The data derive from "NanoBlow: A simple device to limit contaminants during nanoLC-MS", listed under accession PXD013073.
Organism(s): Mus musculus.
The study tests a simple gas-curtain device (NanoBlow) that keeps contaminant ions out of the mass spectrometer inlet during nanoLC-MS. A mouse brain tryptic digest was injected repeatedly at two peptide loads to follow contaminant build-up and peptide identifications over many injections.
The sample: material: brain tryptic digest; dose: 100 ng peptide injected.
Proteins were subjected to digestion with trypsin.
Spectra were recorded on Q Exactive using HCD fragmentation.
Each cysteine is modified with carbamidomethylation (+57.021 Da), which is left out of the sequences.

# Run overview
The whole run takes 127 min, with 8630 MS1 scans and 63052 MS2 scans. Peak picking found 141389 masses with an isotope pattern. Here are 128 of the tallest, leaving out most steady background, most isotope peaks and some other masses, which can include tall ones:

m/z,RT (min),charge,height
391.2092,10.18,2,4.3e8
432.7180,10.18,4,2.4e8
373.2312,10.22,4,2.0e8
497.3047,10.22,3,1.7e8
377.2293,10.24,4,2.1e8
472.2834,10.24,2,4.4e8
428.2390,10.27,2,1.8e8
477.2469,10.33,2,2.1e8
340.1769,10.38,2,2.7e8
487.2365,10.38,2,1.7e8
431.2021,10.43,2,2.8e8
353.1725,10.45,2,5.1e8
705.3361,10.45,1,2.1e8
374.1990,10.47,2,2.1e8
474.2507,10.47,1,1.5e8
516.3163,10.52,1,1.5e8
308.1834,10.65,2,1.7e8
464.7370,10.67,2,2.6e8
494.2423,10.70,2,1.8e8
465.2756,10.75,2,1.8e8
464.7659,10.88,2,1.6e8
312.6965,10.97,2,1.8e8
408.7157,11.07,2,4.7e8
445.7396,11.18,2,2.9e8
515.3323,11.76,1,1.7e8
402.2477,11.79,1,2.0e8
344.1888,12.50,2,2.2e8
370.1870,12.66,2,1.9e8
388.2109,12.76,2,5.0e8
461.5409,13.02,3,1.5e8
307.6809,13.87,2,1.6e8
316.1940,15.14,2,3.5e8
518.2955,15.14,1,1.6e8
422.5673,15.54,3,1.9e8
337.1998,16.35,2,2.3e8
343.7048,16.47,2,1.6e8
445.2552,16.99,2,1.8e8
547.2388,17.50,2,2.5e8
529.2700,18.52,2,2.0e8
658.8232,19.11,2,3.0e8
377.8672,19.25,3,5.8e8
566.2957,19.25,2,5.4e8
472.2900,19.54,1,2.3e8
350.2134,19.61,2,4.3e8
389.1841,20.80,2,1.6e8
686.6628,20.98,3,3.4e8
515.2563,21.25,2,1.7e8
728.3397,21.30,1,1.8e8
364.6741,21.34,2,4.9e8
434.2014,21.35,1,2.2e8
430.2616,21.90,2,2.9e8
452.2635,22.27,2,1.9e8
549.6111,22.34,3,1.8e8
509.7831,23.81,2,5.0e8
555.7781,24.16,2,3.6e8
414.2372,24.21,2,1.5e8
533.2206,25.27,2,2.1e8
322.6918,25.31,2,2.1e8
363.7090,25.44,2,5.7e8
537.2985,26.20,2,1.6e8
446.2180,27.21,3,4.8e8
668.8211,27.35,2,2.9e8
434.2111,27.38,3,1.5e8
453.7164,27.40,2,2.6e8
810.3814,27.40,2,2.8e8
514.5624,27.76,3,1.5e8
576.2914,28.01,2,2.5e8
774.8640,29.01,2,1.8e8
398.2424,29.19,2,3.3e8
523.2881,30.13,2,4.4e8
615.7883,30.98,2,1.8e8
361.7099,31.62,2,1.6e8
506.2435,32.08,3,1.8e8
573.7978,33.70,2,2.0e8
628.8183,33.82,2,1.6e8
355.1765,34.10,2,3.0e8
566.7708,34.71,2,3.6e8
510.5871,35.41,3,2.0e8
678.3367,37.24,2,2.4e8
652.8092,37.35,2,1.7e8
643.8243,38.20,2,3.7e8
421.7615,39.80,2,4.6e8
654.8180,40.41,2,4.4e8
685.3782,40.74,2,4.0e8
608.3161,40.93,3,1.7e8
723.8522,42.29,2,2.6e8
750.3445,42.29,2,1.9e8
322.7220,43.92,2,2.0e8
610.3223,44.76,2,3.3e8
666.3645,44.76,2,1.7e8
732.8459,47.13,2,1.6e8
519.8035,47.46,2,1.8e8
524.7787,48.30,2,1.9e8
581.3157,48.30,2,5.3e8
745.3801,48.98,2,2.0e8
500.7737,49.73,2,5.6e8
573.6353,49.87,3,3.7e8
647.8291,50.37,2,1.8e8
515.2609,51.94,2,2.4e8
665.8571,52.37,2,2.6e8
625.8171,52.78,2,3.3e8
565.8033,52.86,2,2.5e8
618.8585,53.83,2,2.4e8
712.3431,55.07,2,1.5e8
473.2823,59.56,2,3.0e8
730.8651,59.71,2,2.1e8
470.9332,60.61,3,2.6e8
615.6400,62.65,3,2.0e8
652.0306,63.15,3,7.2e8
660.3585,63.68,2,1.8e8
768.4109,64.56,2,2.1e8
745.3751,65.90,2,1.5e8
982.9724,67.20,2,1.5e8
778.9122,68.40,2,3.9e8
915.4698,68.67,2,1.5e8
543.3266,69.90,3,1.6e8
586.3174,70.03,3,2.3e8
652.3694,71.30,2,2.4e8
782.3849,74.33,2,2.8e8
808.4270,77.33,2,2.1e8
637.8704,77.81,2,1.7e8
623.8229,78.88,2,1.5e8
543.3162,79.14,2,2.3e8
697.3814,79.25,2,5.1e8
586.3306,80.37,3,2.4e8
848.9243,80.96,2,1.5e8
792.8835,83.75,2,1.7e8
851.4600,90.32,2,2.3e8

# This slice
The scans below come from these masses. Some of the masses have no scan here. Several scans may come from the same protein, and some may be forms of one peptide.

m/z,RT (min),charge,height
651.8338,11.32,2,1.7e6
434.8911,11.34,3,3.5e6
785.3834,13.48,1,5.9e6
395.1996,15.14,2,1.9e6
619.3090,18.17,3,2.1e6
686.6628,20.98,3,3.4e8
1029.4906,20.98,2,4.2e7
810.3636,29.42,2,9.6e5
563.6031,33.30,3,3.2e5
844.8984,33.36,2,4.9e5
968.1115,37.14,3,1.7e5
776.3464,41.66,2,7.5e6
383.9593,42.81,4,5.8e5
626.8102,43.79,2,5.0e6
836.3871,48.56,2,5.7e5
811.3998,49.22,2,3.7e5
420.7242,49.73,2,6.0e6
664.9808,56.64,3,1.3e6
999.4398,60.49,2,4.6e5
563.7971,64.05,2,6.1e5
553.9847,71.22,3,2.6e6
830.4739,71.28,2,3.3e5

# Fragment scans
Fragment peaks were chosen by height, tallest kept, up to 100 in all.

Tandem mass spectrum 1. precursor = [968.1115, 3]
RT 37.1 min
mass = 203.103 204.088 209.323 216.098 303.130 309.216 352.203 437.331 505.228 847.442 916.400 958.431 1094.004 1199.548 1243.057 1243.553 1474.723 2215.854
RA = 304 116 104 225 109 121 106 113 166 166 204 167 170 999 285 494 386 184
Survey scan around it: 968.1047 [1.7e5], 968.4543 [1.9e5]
Possible peptides:
* TTSQSPDAQASCGHPQTDSVAGPAMATTK: 90%
Peak labels:
- y9, 847.442
- y15, 1474.723
- y19++, 958.431
- y24++, 1199.548
- y25++, 1243.057
- b2, 203.103
- b5, 505.228
- b9, 916.400
- int SQ, 216.098
- int SQS, 303.130
- y25++ isotope, 1243.553

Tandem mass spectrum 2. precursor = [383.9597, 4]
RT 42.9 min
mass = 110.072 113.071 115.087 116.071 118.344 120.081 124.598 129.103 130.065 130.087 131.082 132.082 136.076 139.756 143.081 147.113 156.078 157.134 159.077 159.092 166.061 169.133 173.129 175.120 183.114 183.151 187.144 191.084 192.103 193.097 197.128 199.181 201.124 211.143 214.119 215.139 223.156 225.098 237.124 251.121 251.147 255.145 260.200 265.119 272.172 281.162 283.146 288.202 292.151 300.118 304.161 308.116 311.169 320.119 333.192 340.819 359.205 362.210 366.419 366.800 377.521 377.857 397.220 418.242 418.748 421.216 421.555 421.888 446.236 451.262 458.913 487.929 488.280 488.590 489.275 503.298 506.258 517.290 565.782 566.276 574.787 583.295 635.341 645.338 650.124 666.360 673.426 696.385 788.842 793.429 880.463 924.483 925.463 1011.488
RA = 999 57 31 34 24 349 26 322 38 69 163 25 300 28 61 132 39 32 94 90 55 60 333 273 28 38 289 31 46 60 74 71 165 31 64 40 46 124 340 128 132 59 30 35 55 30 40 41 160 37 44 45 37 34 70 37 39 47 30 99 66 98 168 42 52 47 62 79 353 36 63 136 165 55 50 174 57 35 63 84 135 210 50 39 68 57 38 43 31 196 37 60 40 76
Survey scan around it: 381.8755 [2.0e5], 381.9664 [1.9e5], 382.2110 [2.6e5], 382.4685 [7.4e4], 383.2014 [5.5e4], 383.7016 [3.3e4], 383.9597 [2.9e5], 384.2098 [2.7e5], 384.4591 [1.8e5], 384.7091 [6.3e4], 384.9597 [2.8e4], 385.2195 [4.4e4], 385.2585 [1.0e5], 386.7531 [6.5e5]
Possible peptides:
* ASLLHSMPLHSSPR: 99%
Peak labels:
- y1, 175.120
- y2, 272.172
- y3, 359.205
- y4, 446.236
- y5, 583.295
- y5++, 292.151
- y6, 696.385
- y7, 793.429
- y7++, 397.220
- y8, 924.483
- y9++, 506.258
- y10++, 574.787
- y12+++, 458.913
- y13+++, 487.929
- b2, 159.077
- b12+++, 421.216
- y2-NH3, 255.145
- y5-NH3, 566.276
- y5-H2O++, 283.146
- y10-H2O++, 565.782
- a2, 131.082
- imm. H, 110.072

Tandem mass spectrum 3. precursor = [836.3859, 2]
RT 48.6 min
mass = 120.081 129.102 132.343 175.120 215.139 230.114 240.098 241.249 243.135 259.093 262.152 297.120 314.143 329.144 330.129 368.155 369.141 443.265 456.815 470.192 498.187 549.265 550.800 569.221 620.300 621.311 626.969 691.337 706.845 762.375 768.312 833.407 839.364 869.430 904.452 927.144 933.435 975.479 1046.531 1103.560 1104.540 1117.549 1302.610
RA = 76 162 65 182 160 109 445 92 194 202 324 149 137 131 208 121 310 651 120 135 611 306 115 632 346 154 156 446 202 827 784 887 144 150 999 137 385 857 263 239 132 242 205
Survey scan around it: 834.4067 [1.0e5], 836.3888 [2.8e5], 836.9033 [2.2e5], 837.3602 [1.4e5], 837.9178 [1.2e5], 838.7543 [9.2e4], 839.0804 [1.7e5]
Possible peptides:
* [-17.0265]-QQEEAQAAAAAASAESR: 99%
Peak labels:
- y1, 175.120
- y2, 262.152
- y5, 549.265
- y6, 620.300
- y7, 691.337
- y8, 762.375
- y9, 833.407
- y10, 904.452
- y11, 975.479
- y12, 1103.560
- b2, 240.098
- b3, 369.141
- b4, 498.187
- b5, 569.221
- b7, 768.312
- b8, 839.364
- a4, 470.192
- int AAS, 230.114
- int EE, 259.093
- int EAQ, 329.144
- int EEA, 330.129

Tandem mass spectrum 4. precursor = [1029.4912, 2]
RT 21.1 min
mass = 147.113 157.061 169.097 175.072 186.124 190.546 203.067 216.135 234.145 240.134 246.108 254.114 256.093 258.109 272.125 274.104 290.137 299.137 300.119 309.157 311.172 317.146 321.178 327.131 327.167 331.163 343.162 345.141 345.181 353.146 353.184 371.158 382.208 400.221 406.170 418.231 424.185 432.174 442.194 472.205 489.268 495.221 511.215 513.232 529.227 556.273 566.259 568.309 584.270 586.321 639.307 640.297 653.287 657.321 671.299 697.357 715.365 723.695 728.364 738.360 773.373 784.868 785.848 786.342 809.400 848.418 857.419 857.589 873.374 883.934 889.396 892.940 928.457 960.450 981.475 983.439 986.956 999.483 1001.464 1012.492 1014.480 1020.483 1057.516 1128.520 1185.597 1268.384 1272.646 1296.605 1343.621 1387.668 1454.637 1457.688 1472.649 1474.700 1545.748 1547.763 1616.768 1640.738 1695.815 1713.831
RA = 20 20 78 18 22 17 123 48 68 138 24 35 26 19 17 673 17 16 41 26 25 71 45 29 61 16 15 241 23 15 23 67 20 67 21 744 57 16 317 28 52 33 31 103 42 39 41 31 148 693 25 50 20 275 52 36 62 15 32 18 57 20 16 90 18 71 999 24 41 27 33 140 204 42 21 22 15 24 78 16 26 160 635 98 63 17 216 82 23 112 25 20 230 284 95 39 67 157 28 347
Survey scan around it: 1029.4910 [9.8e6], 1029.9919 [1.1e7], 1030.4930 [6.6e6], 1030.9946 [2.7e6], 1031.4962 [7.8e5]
Possible peptides:
* SDAAPAASDSKPSSAEPAPSSK: 99%
Peak labels:
- y1, 147.113
- y2, 234.145
- y3, 321.178
- y4, 418.231
- y5, 489.268
- y6, 586.321
- y7, 715.365
- y11, 1057.516
- y13, 1272.646
- y14, 1387.668
- y15, 1474.700
- y16, 1545.748
- y16++, 773.373
- y17, 1616.768
- y18, 1713.831
- y18++, 857.419
- y19++, 892.940
- y20++, 928.457
- b2, 203.067
- b3, 274.104
- b4, 345.141
- b5, 442.194
- b6, 513.232
- b7, 584.270
- b8, 671.299
- b11, 1001.464
- b15, 1343.621
- b16, 1472.649
- b18, 1640.738
- y2-H2O, 216.135
- y4-H2O, 400.221
- y6-H2O, 568.309
- y7-H2O, 697.357
- y15-NH3, 1457.688
- y18-H2O, 1695.815
- y18-H2O++, 848.418
- y19-H2O++, 883.934
- b3-H2O, 256.093
- b4-H2O, 327.131
- b5-H2O, 424.185
- b6-H2O, 495.221
- b7-H2O, 566.259
- b8-H2O, 653.287
- b11-H2O, 983.439
- b16-H2O, 1454.637
- a2, 175.072
- a3, 246.108
- a4, 317.146
- a7, 556.273
- prec-H2O++, 1020.483
- int AP, 169.097
- int AAP, 240.134
- int PSS-H2O, 254.114
- int DAA, 258.109
- int PSS, 272.125
- int AAPA, 311.172
- int PAAS, 327.167
- int DSK, 331.163
- int PSSA, 343.162
- int PAPS, 353.184
- int PSSAE, 472.205
- int PAASDS, 529.227

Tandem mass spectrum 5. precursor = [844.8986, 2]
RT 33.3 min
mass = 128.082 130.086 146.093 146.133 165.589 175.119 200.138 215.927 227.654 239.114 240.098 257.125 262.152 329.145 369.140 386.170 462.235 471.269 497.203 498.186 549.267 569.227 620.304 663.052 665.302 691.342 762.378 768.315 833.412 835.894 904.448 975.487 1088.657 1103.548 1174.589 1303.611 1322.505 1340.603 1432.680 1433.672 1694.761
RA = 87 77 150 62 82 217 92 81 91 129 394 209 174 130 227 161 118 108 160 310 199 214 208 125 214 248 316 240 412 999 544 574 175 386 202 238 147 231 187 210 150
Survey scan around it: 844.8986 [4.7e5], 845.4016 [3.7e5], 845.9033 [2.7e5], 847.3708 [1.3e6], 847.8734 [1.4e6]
Relative to scan 3, the neutral mass is about 17.03 Da heavier. The peaks in common include that scan's y5, y6, y7, y8, y9, y10, y11 and y12. Shifted by that mass: scan 3's b2 to 257.125, b3 to 386.170.
Possible peptides:
* QQEEAQAAAAAASAESR: 99%
Peak labels:
- y1, 175.119
- y2, 262.152
- y4, 462.235
- y5, 549.267
- y6, 620.304
- y7, 691.342
- y8, 762.378
- y9, 833.412
- y10, 904.448
- y11, 975.487
- y12, 1103.548
- y13, 1174.589
- y14, 1303.611
- y15, 1432.680
- b2, 257.125
- b3, 386.170
- b2-H2O, 239.114
- b2-NH3, 240.098
- b3-NH3, 369.140
- b4-H2O, 497.203
- b4-NH3, 498.186
- b5-NH3, 569.227
- b7-NH3, 768.315
- prec-H2O++, 835.894
- int EAQ, 329.145
- y15 isotope, 1433.672

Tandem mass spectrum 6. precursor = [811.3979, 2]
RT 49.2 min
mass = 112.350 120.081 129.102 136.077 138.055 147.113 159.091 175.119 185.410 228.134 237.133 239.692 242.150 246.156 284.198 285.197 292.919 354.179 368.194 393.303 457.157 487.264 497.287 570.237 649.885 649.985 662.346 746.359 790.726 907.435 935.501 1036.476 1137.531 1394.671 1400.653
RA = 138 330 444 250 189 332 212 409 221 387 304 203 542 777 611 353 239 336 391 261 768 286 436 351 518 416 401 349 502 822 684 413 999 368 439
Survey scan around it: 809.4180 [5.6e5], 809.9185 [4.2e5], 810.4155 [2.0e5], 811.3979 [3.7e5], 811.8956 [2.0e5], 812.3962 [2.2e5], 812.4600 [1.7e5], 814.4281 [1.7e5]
Possible peptides:
* INGTVTENMSLTDAR: 99%
Peak labels:
- y1, 175.119
- y2, 246.156
- y6, 662.346
- y8, 907.435
- y9, 1036.476
- y10, 1137.531
- y13, 1394.671
- b2, 228.134
- b4-H2O, 368.194

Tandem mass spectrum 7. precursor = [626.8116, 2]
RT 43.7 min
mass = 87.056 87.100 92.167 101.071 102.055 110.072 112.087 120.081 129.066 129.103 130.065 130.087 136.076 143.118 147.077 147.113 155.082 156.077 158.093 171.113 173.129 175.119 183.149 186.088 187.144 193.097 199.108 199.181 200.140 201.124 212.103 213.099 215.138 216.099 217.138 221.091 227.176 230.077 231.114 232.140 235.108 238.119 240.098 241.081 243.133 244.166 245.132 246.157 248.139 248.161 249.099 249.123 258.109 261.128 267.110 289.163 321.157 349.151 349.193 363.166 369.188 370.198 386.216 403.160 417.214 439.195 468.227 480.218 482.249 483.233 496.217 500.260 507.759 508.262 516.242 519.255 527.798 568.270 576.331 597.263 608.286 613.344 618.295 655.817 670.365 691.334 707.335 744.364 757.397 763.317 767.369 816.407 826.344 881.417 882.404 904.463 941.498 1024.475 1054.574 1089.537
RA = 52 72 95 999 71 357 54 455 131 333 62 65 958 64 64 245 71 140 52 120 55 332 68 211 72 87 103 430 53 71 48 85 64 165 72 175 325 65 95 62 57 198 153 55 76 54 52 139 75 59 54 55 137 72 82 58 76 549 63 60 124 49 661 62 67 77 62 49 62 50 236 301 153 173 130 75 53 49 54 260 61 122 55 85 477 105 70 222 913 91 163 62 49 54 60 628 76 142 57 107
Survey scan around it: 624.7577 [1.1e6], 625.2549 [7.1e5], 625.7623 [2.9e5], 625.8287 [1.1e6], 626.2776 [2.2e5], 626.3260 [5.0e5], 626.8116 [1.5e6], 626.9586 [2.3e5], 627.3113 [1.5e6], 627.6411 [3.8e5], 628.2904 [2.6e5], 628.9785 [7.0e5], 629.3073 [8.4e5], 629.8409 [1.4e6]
Possible peptides:
* YGQFSGLNPGGR: 99%
Peak labels:
- y1, 175.119
- y2, 232.140
- y3, 289.163
- y4, 386.216
- y5, 500.260
- y6, 613.344
- y7, 670.365
- y8, 757.397
- y9, 904.463
- y11, 1089.537
- b2, 221.091
- b3, 349.151
- b4, 496.217
- y1-NH3, 158.093
- y4-NH3, 369.188
- y5-NH3, 483.233
- y8-H2O++, 370.198
- y10-H2O++, 507.759
- a2, 193.097
- a3, 321.157
- a4, 468.227
- prec-NH3++, 618.295
- int GL-CO, 143.118
- int PG, 155.082
- int GL, 171.113
- int GQ, 186.088
- int NP, 212.103
- int FS, 235.108
- int QFS, 363.166
- imm. N, 87.056
- imm. Q, 101.071
- imm. R-NH3, 112.087
- imm. F, 120.081
- imm. Y, 136.076
- y10-H2O++ isotope, 508.262

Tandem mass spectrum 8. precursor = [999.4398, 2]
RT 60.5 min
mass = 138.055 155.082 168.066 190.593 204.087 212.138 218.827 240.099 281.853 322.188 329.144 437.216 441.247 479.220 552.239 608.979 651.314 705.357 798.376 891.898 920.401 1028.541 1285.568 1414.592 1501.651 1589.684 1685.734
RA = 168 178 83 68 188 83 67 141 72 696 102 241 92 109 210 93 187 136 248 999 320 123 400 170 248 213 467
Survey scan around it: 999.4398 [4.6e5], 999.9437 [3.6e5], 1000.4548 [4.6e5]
Possible peptides:
* ASGPPSSETQEEFVDDFR: 99%
Peak labels:
- y2, 322.188
- y3, 437.216
- y4, 552.239
- y5, 651.314
- y6, 798.376
- y10, 1285.568
- y11, 1414.592
- y12, 1501.651
- y14, 1685.734
- y15++, 891.898
- y16++, 920.401
- b6-H2O, 479.220
- int GP, 155.082

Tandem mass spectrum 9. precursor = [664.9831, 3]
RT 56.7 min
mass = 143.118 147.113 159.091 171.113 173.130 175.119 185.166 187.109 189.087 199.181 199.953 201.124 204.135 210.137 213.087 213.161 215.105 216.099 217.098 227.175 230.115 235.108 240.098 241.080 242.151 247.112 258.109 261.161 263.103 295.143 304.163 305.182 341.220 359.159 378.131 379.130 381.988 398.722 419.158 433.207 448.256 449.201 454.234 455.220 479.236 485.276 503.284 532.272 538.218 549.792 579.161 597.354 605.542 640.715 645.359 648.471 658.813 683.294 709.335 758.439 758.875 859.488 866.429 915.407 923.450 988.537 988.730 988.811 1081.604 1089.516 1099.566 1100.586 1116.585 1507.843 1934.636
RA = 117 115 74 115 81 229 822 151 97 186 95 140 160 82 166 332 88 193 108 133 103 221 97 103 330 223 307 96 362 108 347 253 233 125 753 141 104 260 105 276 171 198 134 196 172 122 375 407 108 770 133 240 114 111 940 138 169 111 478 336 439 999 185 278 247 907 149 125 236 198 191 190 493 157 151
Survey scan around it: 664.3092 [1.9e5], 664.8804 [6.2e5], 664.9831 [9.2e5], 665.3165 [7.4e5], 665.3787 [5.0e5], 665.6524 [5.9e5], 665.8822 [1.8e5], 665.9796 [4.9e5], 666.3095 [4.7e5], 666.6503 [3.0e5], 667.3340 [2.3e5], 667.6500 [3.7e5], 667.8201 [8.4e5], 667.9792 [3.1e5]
Possible peptides:
* FDDVVTNLGNHYDPTTGK: 99%
Peak labels:
- y1, 147.113
- y2, 204.135
- y3, 305.182
- y5, 503.284
- y12++, 658.813
- y13++, 709.335
- y14++, 758.875
- b2, 263.103
- b3, 378.131
- y2-NH3, 187.109
- y5-H2O, 485.276
- b17-NH3++, 915.407
- a2, 235.108
Likely co-fragmented peptide: VLQETILVEER/2 at m/z 664.88, with y1 175.119, b2 213.161, y2 304.163, b3 341.220, y3 433.207, y4 532.272, y5 645.359, y6 758.439, y7 859.488, y8 988.537

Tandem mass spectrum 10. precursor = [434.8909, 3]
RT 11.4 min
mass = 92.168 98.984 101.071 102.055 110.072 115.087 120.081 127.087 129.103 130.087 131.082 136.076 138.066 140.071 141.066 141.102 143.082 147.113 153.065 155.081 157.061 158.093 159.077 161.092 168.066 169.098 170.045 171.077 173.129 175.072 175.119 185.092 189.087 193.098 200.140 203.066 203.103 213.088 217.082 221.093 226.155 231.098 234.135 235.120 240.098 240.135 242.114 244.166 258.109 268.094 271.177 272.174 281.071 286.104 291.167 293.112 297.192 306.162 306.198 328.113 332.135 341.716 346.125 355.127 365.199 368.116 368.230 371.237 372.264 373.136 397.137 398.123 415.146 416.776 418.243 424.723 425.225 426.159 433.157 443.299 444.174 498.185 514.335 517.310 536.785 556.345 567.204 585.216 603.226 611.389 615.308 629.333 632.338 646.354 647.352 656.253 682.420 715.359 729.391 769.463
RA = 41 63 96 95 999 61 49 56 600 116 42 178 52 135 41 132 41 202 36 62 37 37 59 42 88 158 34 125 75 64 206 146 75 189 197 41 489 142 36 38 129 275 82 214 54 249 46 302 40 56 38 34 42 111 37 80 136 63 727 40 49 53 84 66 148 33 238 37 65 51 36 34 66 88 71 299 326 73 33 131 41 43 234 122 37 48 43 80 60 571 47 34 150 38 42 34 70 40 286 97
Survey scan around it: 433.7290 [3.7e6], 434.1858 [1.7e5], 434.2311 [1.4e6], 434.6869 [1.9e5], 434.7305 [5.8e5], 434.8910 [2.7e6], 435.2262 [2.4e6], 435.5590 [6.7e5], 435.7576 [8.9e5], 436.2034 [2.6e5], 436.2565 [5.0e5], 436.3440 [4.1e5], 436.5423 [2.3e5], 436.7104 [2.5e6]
Possible peptides:
* TEN[+0.9840]STSAPAAKPK: 99%
Peak labels:
- y1, 147.113
- y2, 244.166
- y3, 372.264
- y4, 443.299
- y5, 514.335
- y6, 611.389
- y6++, 306.198
- y7, 682.420
- y7++, 341.716
- y8, 769.463
- y11++, 536.785
- b2, 231.098
- b3, 346.125
- b4, 433.157
- y1-H2O, 129.103
- y1-NH3, 130.087
- y2-H2O, 226.155
- b2-H2O, 213.088
- b3-H2O, 328.113
- b4-H2O, 415.146
- b6-H2O, 603.226
- a2, 203.103
- int APA, 240.135
- int AAK, 271.177
- int AKP, 297.192
- int PAAK, 368.230
- imm. E, 102.055

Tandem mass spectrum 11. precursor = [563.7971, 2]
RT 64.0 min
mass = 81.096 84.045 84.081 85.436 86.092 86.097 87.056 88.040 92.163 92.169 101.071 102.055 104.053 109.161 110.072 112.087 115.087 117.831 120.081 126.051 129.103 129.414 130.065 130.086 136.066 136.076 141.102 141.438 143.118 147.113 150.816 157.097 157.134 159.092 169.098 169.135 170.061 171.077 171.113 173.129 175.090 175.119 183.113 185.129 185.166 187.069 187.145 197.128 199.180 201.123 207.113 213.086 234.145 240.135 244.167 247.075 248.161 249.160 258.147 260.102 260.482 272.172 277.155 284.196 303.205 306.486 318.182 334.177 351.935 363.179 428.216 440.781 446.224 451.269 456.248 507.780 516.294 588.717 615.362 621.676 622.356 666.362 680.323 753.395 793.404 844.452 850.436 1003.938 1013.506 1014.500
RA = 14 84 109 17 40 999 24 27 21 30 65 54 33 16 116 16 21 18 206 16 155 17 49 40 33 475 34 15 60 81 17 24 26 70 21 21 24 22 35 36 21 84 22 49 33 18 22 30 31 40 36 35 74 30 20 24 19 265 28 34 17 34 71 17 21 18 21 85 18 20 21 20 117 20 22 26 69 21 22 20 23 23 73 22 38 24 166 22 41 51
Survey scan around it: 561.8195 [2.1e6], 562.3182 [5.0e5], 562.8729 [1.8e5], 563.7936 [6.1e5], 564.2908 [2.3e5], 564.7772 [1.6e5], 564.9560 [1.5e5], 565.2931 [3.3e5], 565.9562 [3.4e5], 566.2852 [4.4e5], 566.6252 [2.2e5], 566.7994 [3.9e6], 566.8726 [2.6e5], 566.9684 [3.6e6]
Possible peptides:
* IYGISFPDSK: 99%
Peak labels:
- y1, 147.113
- y2, 234.145
- y4, 446.224
- y6, 680.323
- y7, 793.404
- y8, 850.436
- y9, 1013.506
- b2, 277.155
- b3, 334.177
- y1-H2O, 129.103
- y1-NH3, 130.086
- y4-H2O, 428.216
- a2, 249.160
- int GI-CO, 143.118
- int GI, 171.113
- int IS-CO, 173.129
- int IS-H2O, 183.113
- int IS, 201.123
- int PD, 213.086
- int GIS-H2O, 240.135
- int GIS, 258.147
- imm. K-NH3, 84.081
- imm. L/I, 86.097
- imm. D, 88.040
- imm. F, 120.081
- imm. Y, 136.076
- y9 isotope, 1014.500

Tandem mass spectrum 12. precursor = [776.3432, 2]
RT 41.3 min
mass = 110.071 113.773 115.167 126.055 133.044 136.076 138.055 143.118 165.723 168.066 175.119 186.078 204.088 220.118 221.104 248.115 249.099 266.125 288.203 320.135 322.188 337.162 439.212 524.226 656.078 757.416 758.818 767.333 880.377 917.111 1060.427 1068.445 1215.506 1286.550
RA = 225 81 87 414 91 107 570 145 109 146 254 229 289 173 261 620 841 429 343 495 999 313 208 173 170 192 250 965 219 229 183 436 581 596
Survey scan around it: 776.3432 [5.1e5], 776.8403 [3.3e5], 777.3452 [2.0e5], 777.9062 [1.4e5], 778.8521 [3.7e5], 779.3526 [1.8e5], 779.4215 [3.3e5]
Possible peptides:
* QHAFGMAENEDFR: 99%
Peak labels:
- y1, 175.119
- y2, 322.188
- y7, 880.377
- y9, 1068.445
- y10, 1215.506
- y11, 1286.550
- b2, 266.125
- b3, 337.162
- b2-H2O, 248.115
- b2-NH3, 249.099
- b3-NH3, 320.135
- b5-NH3, 524.226
- prec-H2O++, 767.333
- imm. H, 110.071

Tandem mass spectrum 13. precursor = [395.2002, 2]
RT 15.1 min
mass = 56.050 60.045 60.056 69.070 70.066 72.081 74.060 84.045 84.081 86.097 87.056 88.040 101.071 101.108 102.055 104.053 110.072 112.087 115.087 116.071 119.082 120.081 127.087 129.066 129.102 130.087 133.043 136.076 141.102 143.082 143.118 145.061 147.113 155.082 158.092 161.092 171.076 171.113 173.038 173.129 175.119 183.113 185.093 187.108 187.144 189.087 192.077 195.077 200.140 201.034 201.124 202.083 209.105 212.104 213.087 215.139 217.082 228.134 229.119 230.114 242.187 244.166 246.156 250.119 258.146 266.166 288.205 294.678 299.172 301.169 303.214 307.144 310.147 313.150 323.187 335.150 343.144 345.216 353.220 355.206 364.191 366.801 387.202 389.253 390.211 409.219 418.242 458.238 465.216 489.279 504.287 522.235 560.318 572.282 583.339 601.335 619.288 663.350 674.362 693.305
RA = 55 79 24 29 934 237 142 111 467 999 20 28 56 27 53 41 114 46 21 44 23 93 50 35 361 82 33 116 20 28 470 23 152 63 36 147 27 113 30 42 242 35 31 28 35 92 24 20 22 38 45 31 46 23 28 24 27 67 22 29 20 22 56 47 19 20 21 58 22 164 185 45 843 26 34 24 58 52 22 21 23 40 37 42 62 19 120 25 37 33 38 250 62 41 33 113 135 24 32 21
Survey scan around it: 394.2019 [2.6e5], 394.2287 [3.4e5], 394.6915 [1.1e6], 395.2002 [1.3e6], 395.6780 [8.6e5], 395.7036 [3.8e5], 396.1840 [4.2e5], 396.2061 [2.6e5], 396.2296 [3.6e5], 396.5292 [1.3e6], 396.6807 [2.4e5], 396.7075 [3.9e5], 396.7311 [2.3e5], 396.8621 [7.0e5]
Possible peptides:
* GLPGGTCK: 98%
Peak labels:
- y1, 147.113
- y2, 307.144
- y4, 465.216
- y5, 522.235
- y6, 619.288
- y6++, 310.147
- b2, 171.113
- y1-H2O, 129.102
- y1-NH3, 130.087
- a2, 143.118
- int PG-CO, 127.087
- int PG, 155.082
- int PGG, 212.104
- int PGGT, 313.150
- imm. P, 70.066
- imm. T, 74.060
- imm. K-NH3, 84.081
- imm. L/I, 86.097
- imm. K, 101.108
- imm. C(cam), 133.043

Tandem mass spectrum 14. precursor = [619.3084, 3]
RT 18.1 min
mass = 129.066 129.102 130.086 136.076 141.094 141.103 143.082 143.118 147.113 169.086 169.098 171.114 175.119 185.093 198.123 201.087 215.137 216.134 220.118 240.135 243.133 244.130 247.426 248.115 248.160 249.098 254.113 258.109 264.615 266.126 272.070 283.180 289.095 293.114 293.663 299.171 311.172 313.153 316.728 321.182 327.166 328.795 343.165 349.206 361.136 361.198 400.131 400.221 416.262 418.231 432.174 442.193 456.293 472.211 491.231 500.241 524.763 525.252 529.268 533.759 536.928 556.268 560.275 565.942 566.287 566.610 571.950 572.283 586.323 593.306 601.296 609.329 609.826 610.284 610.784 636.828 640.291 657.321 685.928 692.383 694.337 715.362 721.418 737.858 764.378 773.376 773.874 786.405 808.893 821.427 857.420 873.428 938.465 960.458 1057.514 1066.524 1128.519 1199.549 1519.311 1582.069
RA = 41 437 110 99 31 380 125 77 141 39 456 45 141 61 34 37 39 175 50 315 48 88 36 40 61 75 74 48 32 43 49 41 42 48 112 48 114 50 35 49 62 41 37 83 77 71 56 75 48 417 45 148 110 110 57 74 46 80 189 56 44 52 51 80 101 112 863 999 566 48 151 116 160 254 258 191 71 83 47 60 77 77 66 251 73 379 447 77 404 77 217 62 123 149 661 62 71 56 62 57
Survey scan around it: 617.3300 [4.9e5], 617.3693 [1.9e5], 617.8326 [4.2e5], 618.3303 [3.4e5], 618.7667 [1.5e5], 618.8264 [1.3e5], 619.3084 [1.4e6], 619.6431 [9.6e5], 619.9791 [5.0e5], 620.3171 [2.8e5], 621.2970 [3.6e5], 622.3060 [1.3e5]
Compared with scan 4, this peptide measures about 202.06 Da lighter. The peaks in common include scan 4's y1, y3, y4, y6, y7, y11, y16++ and y18++. Moved by the same mass: that scan's b4 to 143.082 (b2 here), b5 to 240.135 (b3 here), b6 to 311.172 (b4 here).
Possible peptides:
* AAPAASDSKPSSAEPAPSSK: 99%
Peak labels:
- y1, 147.113
- y3, 321.182
- y4, 418.231
- y6, 586.323
- y6++, 293.663
- y7, 715.362
- y8, 786.405
- y9, 873.428
- y10, 960.458
- y11, 1057.514
- y11++, 529.268
- y12++, 593.306
- y13++, 636.828
- y14++, 694.337
- y15++, 737.858
- y16++, 773.376
- y17++, 808.893
- y18++, 857.420
- y18+++, 571.950
- b2, 143.082
- b3, 240.135
- b4, 311.172
- y1-H2O, 129.102
- y1-NH3, 130.086
- y2-H2O, 216.134
- y4-H2O, 400.221
- y16-H2O++, 764.378
- int PAAS, 327.166
- int PSSA, 343.165
- int ASDS, 361.136
- int PAASD, 442.193
- y18+++ isotope, 572.283
- y16++ isotope, 773.874

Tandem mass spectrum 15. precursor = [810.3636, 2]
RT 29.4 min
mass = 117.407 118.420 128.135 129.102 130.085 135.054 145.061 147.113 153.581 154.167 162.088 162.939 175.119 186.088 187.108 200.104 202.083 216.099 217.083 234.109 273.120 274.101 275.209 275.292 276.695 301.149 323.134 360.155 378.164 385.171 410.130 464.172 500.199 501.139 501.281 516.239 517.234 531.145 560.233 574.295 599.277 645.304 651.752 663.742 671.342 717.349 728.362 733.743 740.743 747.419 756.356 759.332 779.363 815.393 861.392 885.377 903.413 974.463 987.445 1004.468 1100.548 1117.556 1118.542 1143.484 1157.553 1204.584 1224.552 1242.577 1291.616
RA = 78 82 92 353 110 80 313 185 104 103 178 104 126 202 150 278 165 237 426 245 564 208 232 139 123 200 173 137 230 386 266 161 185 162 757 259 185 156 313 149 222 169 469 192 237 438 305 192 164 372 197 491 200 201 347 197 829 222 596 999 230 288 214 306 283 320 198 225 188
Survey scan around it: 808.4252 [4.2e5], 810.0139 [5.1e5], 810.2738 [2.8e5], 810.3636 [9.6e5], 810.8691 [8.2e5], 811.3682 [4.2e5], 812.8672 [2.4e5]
Possible peptides:
* AQTGSAGADPTADVSGQS: 90%
Peak labels:
- y2, 234.109
- y4, 378.164
- y9, 861.392
- b2, 200.104
- b3, 301.149
- b6, 516.239
- b9, 759.332
- b13, 1143.484
- b14, 1242.577
- y2-H2O, 216.099
- y2-NH3, 217.083
- y3-H2O, 273.120
- y3-NH3, 274.101
- y4-H2O, 360.155
- b14-H2O, 1224.552
- int ADPT, 385.171
Likely co-fragmented peptide: VDNSSLTGESEPQTR/2 at m/z 810.37, with y1 175.119, y4 501.281, y6 717.349, b9 903.413, y9 1004.468, y10 1117.556, y11 1204.584, y12 1291.616

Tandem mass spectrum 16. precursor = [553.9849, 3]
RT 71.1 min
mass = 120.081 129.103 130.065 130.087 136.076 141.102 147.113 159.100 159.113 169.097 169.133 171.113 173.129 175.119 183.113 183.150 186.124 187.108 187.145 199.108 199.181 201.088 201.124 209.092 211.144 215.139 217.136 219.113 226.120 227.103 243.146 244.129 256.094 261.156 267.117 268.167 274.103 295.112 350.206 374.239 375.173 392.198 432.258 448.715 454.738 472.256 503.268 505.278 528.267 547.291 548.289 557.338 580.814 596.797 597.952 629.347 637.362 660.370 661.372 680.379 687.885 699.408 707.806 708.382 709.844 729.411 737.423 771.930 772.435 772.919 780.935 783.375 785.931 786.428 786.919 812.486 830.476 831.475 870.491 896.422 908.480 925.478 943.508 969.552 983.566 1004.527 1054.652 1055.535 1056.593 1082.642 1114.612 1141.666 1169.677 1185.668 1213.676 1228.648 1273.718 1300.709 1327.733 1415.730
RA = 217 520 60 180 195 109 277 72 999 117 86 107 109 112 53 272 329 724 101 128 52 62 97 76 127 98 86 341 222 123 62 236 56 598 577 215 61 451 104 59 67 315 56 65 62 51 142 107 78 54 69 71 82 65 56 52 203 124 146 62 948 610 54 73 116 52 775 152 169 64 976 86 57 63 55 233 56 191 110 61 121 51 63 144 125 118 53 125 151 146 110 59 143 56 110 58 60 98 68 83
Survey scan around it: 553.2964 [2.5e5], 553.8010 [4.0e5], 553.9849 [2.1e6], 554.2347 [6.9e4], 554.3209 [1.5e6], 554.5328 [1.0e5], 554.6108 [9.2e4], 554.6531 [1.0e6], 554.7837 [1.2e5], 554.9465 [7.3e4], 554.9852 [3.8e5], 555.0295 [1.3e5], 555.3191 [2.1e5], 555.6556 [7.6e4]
Possible peptides:
* VSVTIRPGMTLLMNK: 99%
Peak labels:
- y1, 147.113
- y2, 261.156
- y3, 392.198
- y4, 505.278
- y9, 1004.527
- y10++, 580.814
- y11, 1273.718
- y11++, 637.362
- y12++, 687.885
- y13++, 737.423
- y14++, 780.935
- b2, 187.108
- y1-H2O, 129.103
- y1-NH3, 130.087
- y2-H2O, 243.146
- y2-NH3, 244.129
- y3-NH3, 375.173
- y14-H2O++, 771.930
- b2-H2O, 169.097
- b3-H2O, 268.167
- a2, 159.113
- int VT-CO, 173.129
- int VT-H2O, 183.113
- int TI-CO, 187.145
- int VT, 201.124
- int TI, 215.139
- int LLMN, 472.256
- y14-H2O++ isotope, 772.435

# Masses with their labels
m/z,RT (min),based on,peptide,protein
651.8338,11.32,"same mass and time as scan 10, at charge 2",TEN[+0.9840]STSAPAAKPK,H1-0
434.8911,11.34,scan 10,TEN[+0.9840]STSAPAAKPK,H1-0
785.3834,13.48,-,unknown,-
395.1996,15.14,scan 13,GLPGGTCK,Chchd6
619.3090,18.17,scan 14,AAPAASDSKPSSAEPAPSSK,Basp1
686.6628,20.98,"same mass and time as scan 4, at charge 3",SDAAPAASDSKPSSAEPAPSSK,Basp1
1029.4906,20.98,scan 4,SDAAPAASDSKPSSAEPAPSSK,Basp1
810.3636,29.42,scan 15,AQTGSAGADPTADVSGQS,Clasp2
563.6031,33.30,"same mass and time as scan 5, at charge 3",QQEEAQAAAAAASAESR,Scn2a
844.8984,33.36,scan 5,QQEEAQAAAAAASAESR,Scn2a
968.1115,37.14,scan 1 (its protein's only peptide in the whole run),TTSQSPDAQASCGHPQTDSVAGPAMATTK,Dgkh (rests on one peptide)
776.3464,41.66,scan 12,QHAFGMAENEDFR,Syn2
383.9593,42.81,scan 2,ASLLHSMPLHSSPR,Clasp2
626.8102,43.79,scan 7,YGQFSGLNPGGR,Ppp1ca
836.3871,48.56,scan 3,[-17.0265]-QQEEAQAAAAAASAESR,Scn2a
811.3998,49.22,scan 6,INGTVTENMSLTDAR,Tjp2
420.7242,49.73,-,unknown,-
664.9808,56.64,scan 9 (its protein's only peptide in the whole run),FDDVVTNLGNHYDPTTGK,C1ql2 (or a close relative) (rests on one peptide)
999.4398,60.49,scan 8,ASGPPSSETQEEFVDDFR,Clip1
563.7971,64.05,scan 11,IYGISFPDSK,Tars3
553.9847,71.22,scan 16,VSVTIRPGMTLLMNK,Ddt
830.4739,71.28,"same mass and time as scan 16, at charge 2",VSVTIRPGMTLLMNK,Ddt

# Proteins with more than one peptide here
- Scans 2 and 15: 2 peptides of CLIP-associating protein 2 (Clasp2, Q8BRT1). These scans cover residues 994-1007 and 1269-1286 of its 1286 residues.
- Scans 4 and 14: 2 peptides of Brain acid soluble protein 1 (Basp1, Q91XV3). These scans cover residues 160-181 of its 226 residues.